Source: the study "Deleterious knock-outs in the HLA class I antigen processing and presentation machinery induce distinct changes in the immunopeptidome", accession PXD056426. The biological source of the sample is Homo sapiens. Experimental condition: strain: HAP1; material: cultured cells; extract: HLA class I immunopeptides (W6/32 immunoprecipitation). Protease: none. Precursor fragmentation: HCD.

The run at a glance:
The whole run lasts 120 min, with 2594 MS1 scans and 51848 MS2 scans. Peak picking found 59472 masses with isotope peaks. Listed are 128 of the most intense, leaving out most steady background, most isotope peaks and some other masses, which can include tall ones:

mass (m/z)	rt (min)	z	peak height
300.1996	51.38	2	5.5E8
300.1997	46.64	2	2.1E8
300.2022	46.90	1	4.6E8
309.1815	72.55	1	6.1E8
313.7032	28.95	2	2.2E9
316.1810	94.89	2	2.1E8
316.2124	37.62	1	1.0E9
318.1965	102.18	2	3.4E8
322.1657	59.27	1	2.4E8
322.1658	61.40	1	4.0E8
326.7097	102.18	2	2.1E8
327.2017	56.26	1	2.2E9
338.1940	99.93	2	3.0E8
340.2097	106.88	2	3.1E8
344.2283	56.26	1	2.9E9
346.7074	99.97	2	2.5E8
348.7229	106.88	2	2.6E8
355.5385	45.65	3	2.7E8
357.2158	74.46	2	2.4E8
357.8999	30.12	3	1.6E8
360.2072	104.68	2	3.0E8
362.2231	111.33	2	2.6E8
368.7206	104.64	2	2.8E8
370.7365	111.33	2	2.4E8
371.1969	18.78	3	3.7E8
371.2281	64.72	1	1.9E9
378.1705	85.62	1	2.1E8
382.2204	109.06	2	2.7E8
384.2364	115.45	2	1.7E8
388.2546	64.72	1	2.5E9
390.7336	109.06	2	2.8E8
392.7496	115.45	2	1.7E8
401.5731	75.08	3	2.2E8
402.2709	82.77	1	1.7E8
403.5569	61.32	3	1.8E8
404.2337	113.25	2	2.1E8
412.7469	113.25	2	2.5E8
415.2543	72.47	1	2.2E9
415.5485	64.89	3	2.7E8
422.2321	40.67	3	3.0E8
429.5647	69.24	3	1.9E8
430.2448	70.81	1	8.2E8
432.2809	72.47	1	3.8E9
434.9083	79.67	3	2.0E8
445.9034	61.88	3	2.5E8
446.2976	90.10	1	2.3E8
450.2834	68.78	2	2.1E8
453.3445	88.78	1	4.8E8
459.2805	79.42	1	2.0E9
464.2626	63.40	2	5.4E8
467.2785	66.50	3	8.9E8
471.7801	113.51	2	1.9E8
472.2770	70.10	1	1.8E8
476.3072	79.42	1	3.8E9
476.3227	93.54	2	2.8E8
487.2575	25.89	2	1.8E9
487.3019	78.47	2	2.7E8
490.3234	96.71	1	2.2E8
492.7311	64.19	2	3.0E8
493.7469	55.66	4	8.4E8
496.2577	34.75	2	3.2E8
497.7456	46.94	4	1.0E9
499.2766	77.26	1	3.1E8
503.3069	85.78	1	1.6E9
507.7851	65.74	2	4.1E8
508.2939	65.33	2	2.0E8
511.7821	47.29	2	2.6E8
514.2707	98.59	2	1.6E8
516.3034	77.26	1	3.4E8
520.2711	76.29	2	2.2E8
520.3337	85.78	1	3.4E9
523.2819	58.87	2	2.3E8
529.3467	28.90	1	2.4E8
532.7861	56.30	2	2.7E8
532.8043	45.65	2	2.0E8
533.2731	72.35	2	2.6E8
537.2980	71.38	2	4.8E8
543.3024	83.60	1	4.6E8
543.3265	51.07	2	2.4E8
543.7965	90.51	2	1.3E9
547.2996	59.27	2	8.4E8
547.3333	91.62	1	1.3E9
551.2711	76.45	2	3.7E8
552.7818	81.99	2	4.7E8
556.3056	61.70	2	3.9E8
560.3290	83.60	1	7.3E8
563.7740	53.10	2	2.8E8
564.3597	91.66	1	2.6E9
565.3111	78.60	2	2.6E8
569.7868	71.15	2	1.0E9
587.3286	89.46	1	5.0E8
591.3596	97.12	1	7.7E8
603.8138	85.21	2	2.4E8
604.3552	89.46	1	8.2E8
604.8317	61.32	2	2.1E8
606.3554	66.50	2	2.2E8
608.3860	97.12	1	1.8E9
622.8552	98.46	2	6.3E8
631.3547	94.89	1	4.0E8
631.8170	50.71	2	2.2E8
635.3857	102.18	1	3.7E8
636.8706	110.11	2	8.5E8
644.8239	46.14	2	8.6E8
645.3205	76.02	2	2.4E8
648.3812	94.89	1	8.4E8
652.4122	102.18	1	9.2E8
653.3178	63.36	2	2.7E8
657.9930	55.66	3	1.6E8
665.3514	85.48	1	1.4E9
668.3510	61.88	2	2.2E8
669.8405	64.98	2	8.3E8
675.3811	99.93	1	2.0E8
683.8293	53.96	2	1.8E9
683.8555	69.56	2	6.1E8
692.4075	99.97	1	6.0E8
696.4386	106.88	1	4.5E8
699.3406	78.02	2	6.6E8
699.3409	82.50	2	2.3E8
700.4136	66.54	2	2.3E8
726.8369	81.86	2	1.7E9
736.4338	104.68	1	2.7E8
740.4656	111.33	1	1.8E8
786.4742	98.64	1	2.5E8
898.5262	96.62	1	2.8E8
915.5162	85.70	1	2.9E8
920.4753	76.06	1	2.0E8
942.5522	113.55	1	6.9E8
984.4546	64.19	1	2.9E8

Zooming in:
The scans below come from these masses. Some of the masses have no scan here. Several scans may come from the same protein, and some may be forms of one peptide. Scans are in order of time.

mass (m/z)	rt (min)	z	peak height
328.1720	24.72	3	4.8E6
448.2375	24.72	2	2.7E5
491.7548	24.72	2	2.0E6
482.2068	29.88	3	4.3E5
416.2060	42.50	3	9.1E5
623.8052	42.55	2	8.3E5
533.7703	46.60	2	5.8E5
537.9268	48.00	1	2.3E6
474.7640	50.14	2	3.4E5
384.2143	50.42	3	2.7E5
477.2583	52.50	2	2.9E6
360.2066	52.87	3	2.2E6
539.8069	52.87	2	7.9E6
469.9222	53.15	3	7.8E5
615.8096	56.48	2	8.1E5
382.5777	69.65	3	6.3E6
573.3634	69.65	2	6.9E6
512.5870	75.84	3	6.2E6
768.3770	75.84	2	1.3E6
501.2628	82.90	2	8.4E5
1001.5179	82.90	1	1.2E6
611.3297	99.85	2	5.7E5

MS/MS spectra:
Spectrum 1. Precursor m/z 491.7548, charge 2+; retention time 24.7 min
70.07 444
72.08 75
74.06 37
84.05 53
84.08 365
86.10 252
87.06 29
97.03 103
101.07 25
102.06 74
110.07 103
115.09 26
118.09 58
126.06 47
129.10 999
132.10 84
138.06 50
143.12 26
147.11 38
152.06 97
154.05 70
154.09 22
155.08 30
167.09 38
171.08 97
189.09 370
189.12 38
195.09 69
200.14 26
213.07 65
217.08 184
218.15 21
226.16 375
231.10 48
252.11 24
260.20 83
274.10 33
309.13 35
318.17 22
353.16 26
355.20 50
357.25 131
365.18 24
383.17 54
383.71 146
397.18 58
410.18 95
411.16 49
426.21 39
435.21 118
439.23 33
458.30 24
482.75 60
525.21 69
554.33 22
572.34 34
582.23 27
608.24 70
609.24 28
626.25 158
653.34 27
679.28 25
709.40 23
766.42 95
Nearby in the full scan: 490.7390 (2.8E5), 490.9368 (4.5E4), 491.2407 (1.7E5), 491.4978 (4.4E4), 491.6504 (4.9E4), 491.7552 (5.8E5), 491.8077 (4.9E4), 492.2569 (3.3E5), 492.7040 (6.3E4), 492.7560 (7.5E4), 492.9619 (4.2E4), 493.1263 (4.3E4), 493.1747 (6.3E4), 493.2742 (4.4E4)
Annotated peaks: imm. P at 70.07, imm. T at 74.06, imm. E-H2O at 84.05, imm. K-NH3 at 84.08, imm. L/I at 86.10, imm. N at 87.06, imm. E at 102.06, imm. H at 110.07, y1+ at 132.10, internal GH-CO at 167.09, a2+ at 189.09, internal GH at 195.09, b2+ at 217.08, internal PK at 226.16, internal HN at 252.11, y2+ at 260.20, b3+ at 274.10, internal GHN at 309.13, b7-H2O++ at 353.16, y6++ at 355.20, y3+ at 357.25, a4+ at 383.17, y7++ at 383.71, internal GHNT at 410.18, b4+ at 411.16, b8++ at 426.21, y8-H2O++ at 439.23, y4+ at 458.30, precursor-H2O++ at 482.75, b5+ at 525.21, y5-H2O+ at 554.33, y5+ at 572.34, b6-H2O+ at 608.24, b6+ at 626.25, y6+ at 709.40, y7+ at 766.42
Peptide matches:
* SEGHNTPKL | near certain
Protein: MORC family CW-type zinc finger protein 4 (MORC4, Q8TE76)

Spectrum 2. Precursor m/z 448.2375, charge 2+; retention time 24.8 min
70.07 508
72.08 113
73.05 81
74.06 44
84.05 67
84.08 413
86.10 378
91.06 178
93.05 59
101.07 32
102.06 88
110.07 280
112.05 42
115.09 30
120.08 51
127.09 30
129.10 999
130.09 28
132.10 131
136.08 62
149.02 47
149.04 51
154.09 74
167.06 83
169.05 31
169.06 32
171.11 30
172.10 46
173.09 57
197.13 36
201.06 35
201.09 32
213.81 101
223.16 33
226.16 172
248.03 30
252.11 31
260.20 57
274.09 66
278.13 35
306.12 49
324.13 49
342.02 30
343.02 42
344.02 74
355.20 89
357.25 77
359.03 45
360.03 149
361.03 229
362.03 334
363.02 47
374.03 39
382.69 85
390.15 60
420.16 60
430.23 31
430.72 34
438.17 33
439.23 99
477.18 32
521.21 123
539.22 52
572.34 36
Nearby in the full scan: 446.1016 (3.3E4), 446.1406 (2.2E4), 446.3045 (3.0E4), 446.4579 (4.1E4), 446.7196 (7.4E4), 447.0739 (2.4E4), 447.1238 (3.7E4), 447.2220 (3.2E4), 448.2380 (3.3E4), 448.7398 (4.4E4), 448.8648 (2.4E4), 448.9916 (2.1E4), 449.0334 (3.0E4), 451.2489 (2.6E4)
Relative to scan 1, this peptide measures about 87.03 Da lighter. Recurring here: that scan's y1+, y2+, y3+, y5+ and y6++. Shifted by that mass, divided by the ion's charge: scan 1's b4+ to 324.13 (b3+ here), b5+ to 438.17 (b4+ here), b6+ to 539.22 (b5+ here), b8++ to 382.69 (b7++ here).
Annotated peaks: imm. P at 70.07, imm. T at 74.06, imm. E-H2O at 84.05, imm. K-NH3 at 84.08, imm. L/I at 86.10, a1+ at 102.06, imm. H at 110.07, y1+ at 132.10, b2-H2O+ at 169.06, y2+ at 260.20, b3-H2O+ at 306.12, b3+ at 324.13, y6++ at 355.20, y3+ at 357.25, b7++ at 382.69, b4-H2O+ at 420.16, b4+ at 438.17, precursor-H2O++ at 439.23, b5-H2O+ at 521.21, b5+ at 539.22, y5+ at 572.34
Peptide matches:
* EGHNTPKL | very likely
Protein: MORC family CW-type zinc finger protein 4 (MORC4, Q8TE76)

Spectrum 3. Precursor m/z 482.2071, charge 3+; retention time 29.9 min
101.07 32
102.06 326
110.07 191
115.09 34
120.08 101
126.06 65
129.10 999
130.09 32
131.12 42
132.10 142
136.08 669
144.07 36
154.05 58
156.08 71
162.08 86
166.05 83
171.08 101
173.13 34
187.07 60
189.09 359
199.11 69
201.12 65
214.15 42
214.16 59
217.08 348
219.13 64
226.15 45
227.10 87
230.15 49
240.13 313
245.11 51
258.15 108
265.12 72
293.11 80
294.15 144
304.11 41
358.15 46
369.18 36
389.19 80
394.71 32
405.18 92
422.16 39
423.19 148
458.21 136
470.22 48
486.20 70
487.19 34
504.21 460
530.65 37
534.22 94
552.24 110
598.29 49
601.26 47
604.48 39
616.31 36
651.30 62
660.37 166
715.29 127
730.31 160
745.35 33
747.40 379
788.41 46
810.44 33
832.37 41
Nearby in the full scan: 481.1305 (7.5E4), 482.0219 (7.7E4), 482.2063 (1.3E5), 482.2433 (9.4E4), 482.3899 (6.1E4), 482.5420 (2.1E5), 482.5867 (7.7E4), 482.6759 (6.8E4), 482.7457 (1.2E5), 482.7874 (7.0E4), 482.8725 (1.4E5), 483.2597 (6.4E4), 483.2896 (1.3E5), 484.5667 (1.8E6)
Annotated peaks: imm. E at 102.06, imm. Y at 136.08, y1+ at 166.05, a2+ at 230.15, b2-H2O+ at 240.13, b2+ at 258.15, y2+ at 294.15, y5++ at 358.15, b3+ at 389.19, y3-H2O+ at 405.18, internal EYE at 422.16, y3+ at 423.19, b4-H2O+ at 486.20, b4-NH3+ at 487.19, b4+ at 504.21, y4-H2O+ at 534.22, y4+ at 552.24, b5+ at 601.26, y5-CH4SO+ at 651.30, y5+ at 715.29, b6+ at 730.31
Peptide matches:
* KEMDPEYEEKM[Oxidation] | near certain
Protein: SWI/SNF-related matrix-associated actin-dependent regulator of chromatin subfamily A member 1 (SMARCA1, P28370)

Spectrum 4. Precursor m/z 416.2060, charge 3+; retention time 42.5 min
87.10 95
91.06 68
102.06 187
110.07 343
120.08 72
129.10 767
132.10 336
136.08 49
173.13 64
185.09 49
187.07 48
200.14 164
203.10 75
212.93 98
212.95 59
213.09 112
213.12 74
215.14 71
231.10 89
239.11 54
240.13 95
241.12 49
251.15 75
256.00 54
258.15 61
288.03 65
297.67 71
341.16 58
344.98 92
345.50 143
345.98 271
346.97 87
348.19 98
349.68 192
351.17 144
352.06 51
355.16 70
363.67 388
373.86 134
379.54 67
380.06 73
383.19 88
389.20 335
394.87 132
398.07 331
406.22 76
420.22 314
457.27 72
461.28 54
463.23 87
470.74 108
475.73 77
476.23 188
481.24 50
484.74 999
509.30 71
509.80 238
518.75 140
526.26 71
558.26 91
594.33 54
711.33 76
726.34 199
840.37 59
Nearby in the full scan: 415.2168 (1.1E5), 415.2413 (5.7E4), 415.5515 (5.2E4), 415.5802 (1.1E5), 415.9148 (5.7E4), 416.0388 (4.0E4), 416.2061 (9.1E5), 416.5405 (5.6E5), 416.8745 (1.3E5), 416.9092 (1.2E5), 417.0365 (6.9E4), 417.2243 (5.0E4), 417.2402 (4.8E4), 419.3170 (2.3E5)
Annotated peaks: imm. E at 102.06, imm. H at 110.07, y1+ at 132.10, y2-CH4SO+ at 215.14, b2-H2O+ at 240.13, b2-NH3+ at 241.12, b2+ at 258.15, b6-NH3++ at 355.16, b6++ at 363.67, precursor-CH4SO+++ at 394.87, b7++ at 420.22, y4-CH4SO+ at 457.27, b8-H2O++ at 475.73, b8-NH3++ at 476.23, internal ETHL at 481.24, b8++ at 484.74, b9++ at 558.26, y5-CH4SO+ at 594.33, b6+ at 726.34
Peptide matches:
* KETETHLEM[Oxidation]L | near certain
Protein: MORC family CW-type zinc finger protein 4 (MORC4, Q8TE76)

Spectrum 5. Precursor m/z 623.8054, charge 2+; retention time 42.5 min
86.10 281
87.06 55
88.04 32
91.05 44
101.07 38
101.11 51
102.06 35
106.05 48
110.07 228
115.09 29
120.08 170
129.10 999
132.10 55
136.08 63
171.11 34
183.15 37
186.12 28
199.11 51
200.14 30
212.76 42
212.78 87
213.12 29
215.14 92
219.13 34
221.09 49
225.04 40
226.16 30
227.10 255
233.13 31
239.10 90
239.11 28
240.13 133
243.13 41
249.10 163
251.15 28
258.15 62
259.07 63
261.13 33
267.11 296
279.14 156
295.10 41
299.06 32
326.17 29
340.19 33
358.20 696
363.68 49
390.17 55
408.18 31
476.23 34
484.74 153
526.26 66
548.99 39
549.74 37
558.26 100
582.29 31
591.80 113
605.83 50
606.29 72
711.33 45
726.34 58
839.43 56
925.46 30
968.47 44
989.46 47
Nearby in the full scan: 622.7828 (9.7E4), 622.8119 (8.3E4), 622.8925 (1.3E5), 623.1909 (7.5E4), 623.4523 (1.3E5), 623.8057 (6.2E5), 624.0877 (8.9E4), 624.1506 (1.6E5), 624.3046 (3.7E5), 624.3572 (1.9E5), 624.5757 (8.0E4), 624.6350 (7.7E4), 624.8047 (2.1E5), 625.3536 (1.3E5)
Same neutral mass as scan 4, at another charge and at about the same time. Recurring here: that scan's b2+, b6+, b6++, b8++, b9++ and y1+.
Annotated peaks: imm. L/I at 86.10, a1+ at 101.11, imm. E at 102.06, imm. H at 110.07, y1+ at 132.10, y2-CH4SO+ at 215.14, b2-H2O+ at 240.13, b2+ at 258.15, y2-H2O+ at 261.13, y2+ at 279.14, b6++ at 363.68, y3-H2O+ at 390.17, y3+ at 408.18, b8-NH3++ at 476.23, b8++ at 484.74, b9-NH3++ at 549.74, b9++ at 558.26, precursor-CH4SO++ at 591.80, b6+ at 726.34, b7+ at 839.43, y8-CH4SO+ at 925.46, b8+ at 968.47, y8+ at 989.46
Peptide matches:
* KETETHLEM[Oxidation]L | near certain
Protein: MORC family CW-type zinc finger protein 4 (MORC4, Q8TE76)

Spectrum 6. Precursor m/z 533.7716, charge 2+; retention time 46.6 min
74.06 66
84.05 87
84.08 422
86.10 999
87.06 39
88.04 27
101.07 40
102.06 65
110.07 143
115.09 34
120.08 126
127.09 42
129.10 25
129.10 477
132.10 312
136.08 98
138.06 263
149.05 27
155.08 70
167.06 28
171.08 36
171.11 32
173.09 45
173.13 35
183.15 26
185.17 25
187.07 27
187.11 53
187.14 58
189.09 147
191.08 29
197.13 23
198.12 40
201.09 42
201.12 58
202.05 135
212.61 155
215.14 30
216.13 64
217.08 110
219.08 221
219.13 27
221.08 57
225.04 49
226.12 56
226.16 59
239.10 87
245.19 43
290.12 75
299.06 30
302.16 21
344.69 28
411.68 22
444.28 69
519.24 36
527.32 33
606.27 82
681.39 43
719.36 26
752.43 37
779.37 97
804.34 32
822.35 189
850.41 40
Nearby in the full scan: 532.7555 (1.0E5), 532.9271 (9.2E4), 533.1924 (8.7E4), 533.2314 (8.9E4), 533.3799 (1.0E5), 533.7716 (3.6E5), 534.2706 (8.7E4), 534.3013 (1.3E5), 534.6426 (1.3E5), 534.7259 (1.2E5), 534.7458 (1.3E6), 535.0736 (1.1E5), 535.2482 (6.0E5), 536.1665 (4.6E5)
Annotated peaks: imm. T at 74.06, imm. E-H2O at 84.05, imm. K-NH3 at 84.08, imm. L/I at 86.10, imm. D at 88.04, imm. E at 102.06, y1+ at 132.10, a2+ at 189.09, b2+ at 217.08, y2+ at 245.19, b8++ at 411.68, b5+ at 519.24, b6+ at 606.27, b8-H2O+ at 804.34, b8+ at 822.35
Peptide matches:
* SESKSSTDIL | near certain
Protein: Protein AHNAK2 (AHNAK2, Q8IVF2)

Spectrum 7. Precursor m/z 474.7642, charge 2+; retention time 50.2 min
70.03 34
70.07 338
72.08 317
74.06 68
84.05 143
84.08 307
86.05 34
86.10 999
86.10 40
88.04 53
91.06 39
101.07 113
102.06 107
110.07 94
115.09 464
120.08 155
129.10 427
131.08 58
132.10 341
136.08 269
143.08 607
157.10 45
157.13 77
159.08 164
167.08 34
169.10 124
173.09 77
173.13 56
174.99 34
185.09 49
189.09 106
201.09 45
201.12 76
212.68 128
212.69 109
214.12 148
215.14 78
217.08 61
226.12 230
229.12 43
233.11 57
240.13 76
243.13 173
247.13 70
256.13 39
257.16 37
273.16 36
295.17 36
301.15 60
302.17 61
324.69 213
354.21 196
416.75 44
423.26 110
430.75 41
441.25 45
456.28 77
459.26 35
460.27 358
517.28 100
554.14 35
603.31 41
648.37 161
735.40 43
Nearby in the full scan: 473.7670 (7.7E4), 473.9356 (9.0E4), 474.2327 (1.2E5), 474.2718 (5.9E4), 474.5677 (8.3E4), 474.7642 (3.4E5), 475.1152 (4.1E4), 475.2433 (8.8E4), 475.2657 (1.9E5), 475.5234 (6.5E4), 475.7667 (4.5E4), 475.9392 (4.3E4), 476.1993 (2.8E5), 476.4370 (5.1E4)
Annotated peaks: imm. P at 70.07, imm. Q-NH3 at 84.05, imm. K-NH3 at 84.08, imm. L/I at 86.10, imm. Q at 101.07, a2+ at 115.09, internal AS-CO at 131.08, y1+ at 132.10, imm. Y at 136.08, b2+ at 143.08, internal SP-CO at 157.10, internal AS at 159.08, internal SP-H2O at 167.08, internal SP at 185.09, b3+ at 214.12, internal PQ at 226.12, internal ASP at 256.13, internal QK at 257.16, a4+ at 273.16, y2+ at 295.17, b4+ at 301.15, y5++ at 324.69, internal PQK at 354.21, y3+ at 423.26, internal SPQK at 441.25, internal PQKY at 517.28, y5+ at 648.37, y6+ at 735.40
Peptide matches:
* AAASPQKYL | near certain
Protein: Akirin-2 (AKIRIN2, Q53H80)

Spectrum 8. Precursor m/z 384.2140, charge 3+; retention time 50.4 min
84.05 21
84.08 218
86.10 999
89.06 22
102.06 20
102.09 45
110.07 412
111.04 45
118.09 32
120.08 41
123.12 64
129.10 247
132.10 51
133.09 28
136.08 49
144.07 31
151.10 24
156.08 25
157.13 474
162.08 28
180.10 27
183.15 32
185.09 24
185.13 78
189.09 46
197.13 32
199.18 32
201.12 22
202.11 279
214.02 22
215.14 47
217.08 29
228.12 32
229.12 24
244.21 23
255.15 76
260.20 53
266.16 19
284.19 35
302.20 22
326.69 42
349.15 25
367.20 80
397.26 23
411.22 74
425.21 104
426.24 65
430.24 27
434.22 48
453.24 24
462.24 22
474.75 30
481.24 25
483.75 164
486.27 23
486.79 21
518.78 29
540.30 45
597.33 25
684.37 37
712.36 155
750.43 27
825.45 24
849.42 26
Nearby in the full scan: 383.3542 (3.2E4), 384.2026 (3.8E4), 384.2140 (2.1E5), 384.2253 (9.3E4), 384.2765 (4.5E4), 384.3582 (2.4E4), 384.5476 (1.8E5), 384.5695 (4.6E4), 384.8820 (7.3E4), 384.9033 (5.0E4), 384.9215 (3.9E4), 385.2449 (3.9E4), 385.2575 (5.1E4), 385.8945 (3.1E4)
Annotated peaks: imm. E-H2O at 84.05, imm. L/I at 86.10, imm. E at 102.06, imm. H at 110.07, y1+ at 118.09, a2+ at 157.13, b2+ at 185.13, internal DT-CO at 189.09, internal TI-H2O at 197.13, internal LD-CO at 201.12, internal TI at 215.14, internal DT at 217.08, internal LD at 229.12, y2+ at 255.15, b6-H2O++ at 326.69, y7++ at 426.24, y8-H2O++ at 474.75, y4+ at 481.24, y8++ at 483.75, internal DTIR at 486.27, y9++ at 540.30, y6+ at 750.43
Peptide matches:
* ALDTIRPEHV | near certain
Protein: Protein unc-119 homolog B (UNC119B, A6NIH7)

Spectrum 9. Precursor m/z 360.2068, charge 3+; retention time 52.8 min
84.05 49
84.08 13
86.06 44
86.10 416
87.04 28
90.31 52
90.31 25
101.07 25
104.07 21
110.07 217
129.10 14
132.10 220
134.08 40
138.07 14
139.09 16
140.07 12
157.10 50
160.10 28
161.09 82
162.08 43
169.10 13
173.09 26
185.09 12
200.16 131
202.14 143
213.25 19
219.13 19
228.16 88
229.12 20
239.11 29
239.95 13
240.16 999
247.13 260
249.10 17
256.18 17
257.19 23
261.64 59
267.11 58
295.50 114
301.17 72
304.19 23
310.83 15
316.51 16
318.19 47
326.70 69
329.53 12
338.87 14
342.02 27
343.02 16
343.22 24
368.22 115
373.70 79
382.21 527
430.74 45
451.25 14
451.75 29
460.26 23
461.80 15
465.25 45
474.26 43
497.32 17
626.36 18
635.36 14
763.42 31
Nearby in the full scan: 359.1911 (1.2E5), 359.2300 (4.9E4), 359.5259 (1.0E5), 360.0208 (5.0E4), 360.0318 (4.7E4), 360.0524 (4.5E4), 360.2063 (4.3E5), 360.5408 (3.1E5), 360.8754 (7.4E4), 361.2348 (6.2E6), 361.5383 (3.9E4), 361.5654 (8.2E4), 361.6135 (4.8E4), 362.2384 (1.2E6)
Annotated peaks: imm. E-H2O at 84.05, imm. L/I at 86.10, imm. Q at 101.07, imm. H at 110.07, y1+ at 132.10, y2+ at 219.13, a2+ at 239.11, b2-H2O+ at 249.10, b4++ at 261.64, b2+ at 267.11, b5++ at 318.19, b6-NH3++ at 373.70, b6++ at 382.21, b7++ at 430.74, b8-H2O++ at 465.25, b8++ at 474.26, internal VRIQ at 497.32, b5+ at 635.36, b6+ at 763.42
Peptide matches:
* HEVRIQPSL | near certain
Protein: F-box only protein 38 (FBXO38, Q6PIJ6)

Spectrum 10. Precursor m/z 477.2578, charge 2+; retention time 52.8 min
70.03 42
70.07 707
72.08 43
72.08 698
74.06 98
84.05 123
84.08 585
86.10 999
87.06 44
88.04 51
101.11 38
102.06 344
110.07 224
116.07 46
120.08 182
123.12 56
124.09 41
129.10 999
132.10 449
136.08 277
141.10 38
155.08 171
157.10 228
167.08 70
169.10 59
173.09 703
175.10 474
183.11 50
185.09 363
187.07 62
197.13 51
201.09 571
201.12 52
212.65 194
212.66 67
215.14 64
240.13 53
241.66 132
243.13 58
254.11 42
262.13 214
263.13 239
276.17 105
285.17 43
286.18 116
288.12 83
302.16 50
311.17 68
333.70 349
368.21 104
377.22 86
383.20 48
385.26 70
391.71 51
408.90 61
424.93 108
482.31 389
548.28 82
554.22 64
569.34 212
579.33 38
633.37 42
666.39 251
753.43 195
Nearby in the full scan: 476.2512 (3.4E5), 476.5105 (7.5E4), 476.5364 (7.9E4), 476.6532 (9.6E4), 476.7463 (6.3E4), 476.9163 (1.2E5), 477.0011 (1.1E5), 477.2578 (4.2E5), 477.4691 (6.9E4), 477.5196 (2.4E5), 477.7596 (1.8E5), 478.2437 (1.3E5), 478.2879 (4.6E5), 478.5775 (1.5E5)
Annotated peaks: imm. P at 70.07, imm. E-H2O at 84.05, imm. L/I at 86.10, imm. E at 102.06, y1+ at 132.10, internal SP-CO at 157.10, internal SP-H2O at 167.08, a2+ at 173.09, internal SP at 185.09, b2+ at 201.09, y4++ at 241.66, y5-H2O++ at 276.17, y5++ at 285.17, b3+ at 288.12, y6++ at 333.70, y7-H2O++ at 368.21, y7++ at 377.22, y3+ at 385.26, y4+ at 482.31, y5+ at 569.34, y6+ at 666.39, y7+ at 753.43
Peptide matches:
* AESPSPPRL | near certain
Protein: Motor neuron and pancreas homeobox protein 1 (MNX1, P50219)

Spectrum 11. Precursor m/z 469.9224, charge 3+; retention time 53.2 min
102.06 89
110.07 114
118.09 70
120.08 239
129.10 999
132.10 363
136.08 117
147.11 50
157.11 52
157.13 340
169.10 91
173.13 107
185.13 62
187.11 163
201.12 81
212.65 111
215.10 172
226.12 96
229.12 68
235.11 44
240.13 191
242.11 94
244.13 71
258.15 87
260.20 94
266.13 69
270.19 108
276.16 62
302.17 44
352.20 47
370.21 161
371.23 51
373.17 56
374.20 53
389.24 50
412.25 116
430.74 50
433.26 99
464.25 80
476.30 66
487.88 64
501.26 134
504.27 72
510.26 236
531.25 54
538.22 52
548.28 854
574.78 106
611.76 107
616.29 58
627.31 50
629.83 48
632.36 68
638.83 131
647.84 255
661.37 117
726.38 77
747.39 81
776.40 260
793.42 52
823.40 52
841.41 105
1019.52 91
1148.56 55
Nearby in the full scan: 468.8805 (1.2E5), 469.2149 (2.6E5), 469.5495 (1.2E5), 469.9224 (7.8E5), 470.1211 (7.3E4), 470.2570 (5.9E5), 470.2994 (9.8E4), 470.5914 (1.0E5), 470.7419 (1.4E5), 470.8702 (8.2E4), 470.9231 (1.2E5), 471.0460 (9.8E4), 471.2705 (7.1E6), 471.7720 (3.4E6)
Annotated peaks: imm. E at 102.06, y1+ at 132.10, imm. Y at 136.08, internal DL-CO at 201.12, internal DL at 229.12, internal EK-H2O at 240.13, internal DK at 244.13, internal EK at 258.15, y2+ at 260.20, b2+ at 270.19, y3-H2O+ at 371.23, internal KDE at 373.17, y6++ at 374.20, y3+ at 389.24, y7++ at 430.74, b3+ at 433.26, precursor-NH3+++ at 464.25, b8-H2O++ at 501.26, y4+ at 504.27, b8++ at 510.26, b4-NH3+ at 531.25, b4+ at 548.28, b9++ at 574.78, b10-H2O++ at 629.83, y5+ at 632.36, b10++ at 638.83, b5+ at 661.37, y6+ at 747.39, b6+ at 776.40, b8+ at 1019.52, b9+ at 1148.56
Peptide matches:
* RLYDLDKDEKI | near certain
Protein: Calcineurin B homologous protein 1 (CHP1, Q99653)

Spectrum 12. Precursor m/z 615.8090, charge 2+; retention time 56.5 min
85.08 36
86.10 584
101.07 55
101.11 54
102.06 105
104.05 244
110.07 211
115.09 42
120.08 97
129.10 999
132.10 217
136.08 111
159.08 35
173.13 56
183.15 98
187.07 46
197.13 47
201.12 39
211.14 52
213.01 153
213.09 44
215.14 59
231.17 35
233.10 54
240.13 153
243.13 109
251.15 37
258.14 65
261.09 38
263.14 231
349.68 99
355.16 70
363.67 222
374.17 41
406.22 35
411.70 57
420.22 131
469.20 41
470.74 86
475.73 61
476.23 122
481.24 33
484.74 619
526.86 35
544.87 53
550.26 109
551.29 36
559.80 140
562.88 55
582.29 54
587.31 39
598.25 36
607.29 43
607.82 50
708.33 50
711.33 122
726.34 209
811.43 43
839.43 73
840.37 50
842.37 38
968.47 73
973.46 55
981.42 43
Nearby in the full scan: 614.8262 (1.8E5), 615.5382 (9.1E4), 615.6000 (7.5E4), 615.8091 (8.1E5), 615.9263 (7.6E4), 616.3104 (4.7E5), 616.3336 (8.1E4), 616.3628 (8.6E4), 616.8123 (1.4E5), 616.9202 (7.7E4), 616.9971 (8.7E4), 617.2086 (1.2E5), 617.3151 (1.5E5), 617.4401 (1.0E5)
Relative to scan 4, the neutral mass is about 15.99 Da lighter. Shared peaks include that scan's b2+, b6+, b6++, b7++, b8++ and y1+. Shifted by that mass, divided by the ion's charge: scan 4's b9++ to 550.26.
Annotated peaks: imm. L/I at 86.10, a1+ at 101.11, imm. E at 102.06, imm. M at 104.05, imm. H at 110.07, y1+ at 132.10, internal LE-CO at 215.14, internal EM-CO at 233.10, b2-H2O+ at 240.13, internal LE at 243.13, internal HL at 251.15, b2+ at 258.14, internal EM at 261.09, y2+ at 263.14, b6-NH3++ at 355.16, b6++ at 363.67, y3-H2O+ at 374.17, b7-NH3++ at 411.70, b7++ at 420.22, internal TETH at 469.20, b8-H2O++ at 475.73, b8-NH3++ at 476.23, internal ETHL at 481.24, b8++ at 484.74, b9++ at 550.26, precursor-NH3++ at 607.29, b6-H2O+ at 708.33, b6+ at 726.34, a7+ at 811.43, b7+ at 839.43, b8+ at 968.47, y8+ at 973.46
Peptide matches:
* KETETHLEML | near certain
Protein: MORC family CW-type zinc finger protein 4 (MORC4, Q8TE76)

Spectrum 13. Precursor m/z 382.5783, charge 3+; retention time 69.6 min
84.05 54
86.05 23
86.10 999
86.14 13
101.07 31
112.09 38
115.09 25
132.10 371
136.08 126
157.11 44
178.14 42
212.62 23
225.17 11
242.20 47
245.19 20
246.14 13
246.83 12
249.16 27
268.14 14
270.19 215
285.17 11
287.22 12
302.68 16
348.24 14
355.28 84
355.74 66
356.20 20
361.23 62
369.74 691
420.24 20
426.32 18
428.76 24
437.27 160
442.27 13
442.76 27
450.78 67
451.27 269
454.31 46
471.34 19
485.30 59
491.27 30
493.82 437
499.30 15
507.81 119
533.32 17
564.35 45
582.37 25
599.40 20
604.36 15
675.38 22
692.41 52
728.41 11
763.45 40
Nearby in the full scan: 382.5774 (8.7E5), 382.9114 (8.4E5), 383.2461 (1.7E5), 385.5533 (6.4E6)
Annotated peaks: imm. Q-NH3 at 84.05, imm. L/I at 86.10, imm. Q at 101.07, imm. R-NH3 at 112.09, y1+ at 132.10, imm. Y at 136.08, a2+ at 242.20, y2+ at 245.19, b2+ at 270.19, internal QR at 285.17, a3+ at 355.28, internal AQR at 356.20, b6-NH3++ at 361.23, b6++ at 369.74, a4+ at 426.32, b7-H2O++ at 442.27, b7-NH3++ at 442.76, b7++ at 451.27, b4+ at 454.31, b8-NH3++ at 499.30, b8++ at 507.81, y4+ at 564.35, b5+ at 582.37, y5-NH3+ at 675.38, y5+ at 692.41, y6+ at 763.45
Peptide matches:
* RLIAQRYLL | near certain
Protein: Proteasome subunit alpha type-4 (PSMA4, P25789)

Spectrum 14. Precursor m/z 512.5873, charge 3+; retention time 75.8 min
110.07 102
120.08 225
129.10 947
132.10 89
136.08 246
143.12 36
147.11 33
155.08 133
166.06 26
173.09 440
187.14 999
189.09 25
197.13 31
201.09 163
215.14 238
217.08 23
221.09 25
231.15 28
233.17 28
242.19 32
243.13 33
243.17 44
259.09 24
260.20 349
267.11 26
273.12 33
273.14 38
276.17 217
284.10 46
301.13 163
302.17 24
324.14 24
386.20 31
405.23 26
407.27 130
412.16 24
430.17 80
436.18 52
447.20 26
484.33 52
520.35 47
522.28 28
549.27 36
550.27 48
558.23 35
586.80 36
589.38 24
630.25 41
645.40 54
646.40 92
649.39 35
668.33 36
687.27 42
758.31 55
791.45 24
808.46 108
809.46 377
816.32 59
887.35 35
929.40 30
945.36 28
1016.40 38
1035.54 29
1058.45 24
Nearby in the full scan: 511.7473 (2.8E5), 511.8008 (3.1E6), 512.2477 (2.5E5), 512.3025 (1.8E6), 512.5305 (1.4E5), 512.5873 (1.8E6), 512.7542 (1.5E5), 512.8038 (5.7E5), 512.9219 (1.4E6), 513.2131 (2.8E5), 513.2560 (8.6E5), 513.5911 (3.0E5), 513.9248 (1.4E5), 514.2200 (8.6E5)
Annotated peaks: imm. H at 110.07, imm. F at 120.08, y1+ at 132.10, imm. Y at 136.08, a2+ at 173.09, b2+ at 201.09, y2-H2O+ at 242.19, y2-NH3+ at 243.17, y2+ at 260.20, y3+ at 407.27, internal EYH-H2O at 412.16, internal EYH at 430.17, y4+ at 520.35, internal YHEQ at 558.23, y9++ at 586.80, b5+ at 630.25, y5+ at 649.39, y10++ at 668.33, b6+ at 758.31, b7+ at 887.35, b8+ at 1016.40, y8+ at 1035.54
Peptide matches:
* AEYHEQEEIFKL | near certain
Protein: Serine/threonine-protein kinase tousled-like 2 (TLK2, Q86UE8) (or a close relative)

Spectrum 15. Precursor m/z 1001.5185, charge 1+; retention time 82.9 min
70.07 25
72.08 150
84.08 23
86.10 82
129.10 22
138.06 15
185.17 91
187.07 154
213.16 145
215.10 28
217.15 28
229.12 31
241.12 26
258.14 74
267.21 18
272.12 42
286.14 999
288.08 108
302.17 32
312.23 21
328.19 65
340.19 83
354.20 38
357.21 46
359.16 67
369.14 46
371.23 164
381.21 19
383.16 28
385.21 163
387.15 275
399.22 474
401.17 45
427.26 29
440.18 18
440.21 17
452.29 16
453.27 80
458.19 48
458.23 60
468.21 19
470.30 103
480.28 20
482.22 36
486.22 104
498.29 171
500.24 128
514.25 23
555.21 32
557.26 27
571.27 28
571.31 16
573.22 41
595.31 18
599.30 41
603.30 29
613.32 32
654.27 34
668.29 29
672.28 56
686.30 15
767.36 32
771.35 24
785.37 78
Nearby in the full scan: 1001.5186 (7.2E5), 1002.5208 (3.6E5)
Annotated peaks: imm. V at 72.08, imm. L/I at 86.10, internal VI-CO at 185.17, b2+ at 187.07, internal VI at 213.16, internal VD at 215.10, y2+ at 217.15, internal EV at 229.12, a3+ at 258.14, internal VDG at 272.12, b3+ at 286.14, internal DGD at 288.08, internal VIV at 312.23, internal IVD at 328.19, a4+ at 371.23, internal IVDG at 385.21, internal VDGD at 387.15, b4+ at 399.22, internal VIVD at 427.26, a5+ at 470.30, b5-H2O+ at 480.28, y5-H2O+ at 486.22, b5+ at 498.29, b6-H2O+ at 595.31, y6+ at 603.30, b6+ at 613.32, b8-H2O+ at 767.36, b8+ at 785.37
Peptide matches:
* GEVIVDGDVV | near certain
Protein: Calcium-transporting ATPase type 2C member 1 (ATP2C1, P98194)

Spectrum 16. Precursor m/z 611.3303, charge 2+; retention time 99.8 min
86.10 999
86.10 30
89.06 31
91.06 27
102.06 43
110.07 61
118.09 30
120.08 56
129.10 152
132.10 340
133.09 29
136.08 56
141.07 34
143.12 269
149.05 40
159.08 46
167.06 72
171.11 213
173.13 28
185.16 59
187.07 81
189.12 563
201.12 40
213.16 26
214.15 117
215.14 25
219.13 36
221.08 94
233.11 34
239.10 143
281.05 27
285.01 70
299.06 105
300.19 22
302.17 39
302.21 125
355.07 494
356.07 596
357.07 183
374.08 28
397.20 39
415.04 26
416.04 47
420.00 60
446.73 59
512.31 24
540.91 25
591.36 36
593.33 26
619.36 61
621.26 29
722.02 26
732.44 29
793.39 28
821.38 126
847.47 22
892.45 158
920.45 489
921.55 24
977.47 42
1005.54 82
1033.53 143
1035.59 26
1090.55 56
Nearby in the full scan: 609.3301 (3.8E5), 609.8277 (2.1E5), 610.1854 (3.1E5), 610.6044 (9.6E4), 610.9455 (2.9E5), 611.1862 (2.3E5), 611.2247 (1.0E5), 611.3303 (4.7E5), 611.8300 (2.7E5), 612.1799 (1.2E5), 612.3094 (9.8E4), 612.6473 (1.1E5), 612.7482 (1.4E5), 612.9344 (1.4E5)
Annotated peaks: imm. L/I at 86.10, imm. E at 102.06, y1+ at 132.10, imm. Y at 136.08, a2+ at 159.08, y2-H2O+ at 171.11, internal SL-CO at 173.13, internal LV-CO at 185.16, b2+ at 187.07, y2+ at 189.12, internal SL at 201.12, internal LV at 213.16, internal SLV at 300.19, y3+ at 302.21, b5+ at 621.26, a7+ at 793.39, b7+ at 821.38, a8+ at 892.45, b8+ at 920.45, a9+ at 1005.54, b9+ at 1033.53, y9+ at 1035.59, b10+ at 1090.55
Peptide matches:
* GEDYRSLVIGL | near certain
Protein: Synapsin-3 (SYN3, O14994)

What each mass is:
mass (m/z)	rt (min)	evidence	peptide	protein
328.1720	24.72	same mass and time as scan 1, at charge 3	SEGHNTPKL	MORC4
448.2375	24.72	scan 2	EGHNTPKL	MORC4
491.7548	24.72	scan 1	SEGHNTPKL	MORC4
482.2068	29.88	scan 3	KEMDPEYEEKM[Oxidation]	SMARCA1
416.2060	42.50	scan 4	KETETHLEM[Oxidation]L	MORC4
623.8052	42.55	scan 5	KETETHLEM[Oxidation]L	MORC4
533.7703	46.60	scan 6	SESKSSTDIL	AHNAK2
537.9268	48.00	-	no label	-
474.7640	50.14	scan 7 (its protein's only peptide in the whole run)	AAASPQKYL	AKIRIN2 (rests on one peptide)
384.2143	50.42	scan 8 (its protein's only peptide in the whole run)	ALDTIRPEHV	UNC119B (rests on one peptide)
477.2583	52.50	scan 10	AESPSPPRL	MNX1
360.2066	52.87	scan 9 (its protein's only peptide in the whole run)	HEVRIQPSL	FBXO38 (rests on one peptide)
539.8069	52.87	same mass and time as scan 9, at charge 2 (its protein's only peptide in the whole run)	HEVRIQPSL	FBXO38 (rests on one peptide)
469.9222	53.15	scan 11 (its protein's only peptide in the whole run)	RLYDLDKDEKI	CHP1 (rests on one peptide)
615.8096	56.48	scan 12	KETETHLEML	MORC4
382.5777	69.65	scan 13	RLIAQRYLL	PSMA4
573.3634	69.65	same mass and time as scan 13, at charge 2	RLIAQRYLL	PSMA4
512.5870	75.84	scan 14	AEYHEQEEIFKL	TLK2 (or a close relative)
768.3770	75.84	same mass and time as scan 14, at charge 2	AEYHEQEEIFKL	TLK2 (or a close relative)
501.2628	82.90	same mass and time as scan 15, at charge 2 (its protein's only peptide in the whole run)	GEVIVDGDVV	ATP2C1 (rests on one peptide)
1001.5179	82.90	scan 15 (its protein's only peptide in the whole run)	GEVIVDGDVV	ATP2C1 (rests on one peptide)
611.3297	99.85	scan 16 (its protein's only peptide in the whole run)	GEDYRSLVIGL	SYN3 (rests on one peptide)

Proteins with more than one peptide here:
- Scans 1, 2, 4, 5 and 12: 3 peptides of MORC family CW-type zinc finger protein 4 (MORC4, Q8TE76). These scans cover residues 755-763 and 861-870 of its 937 residues.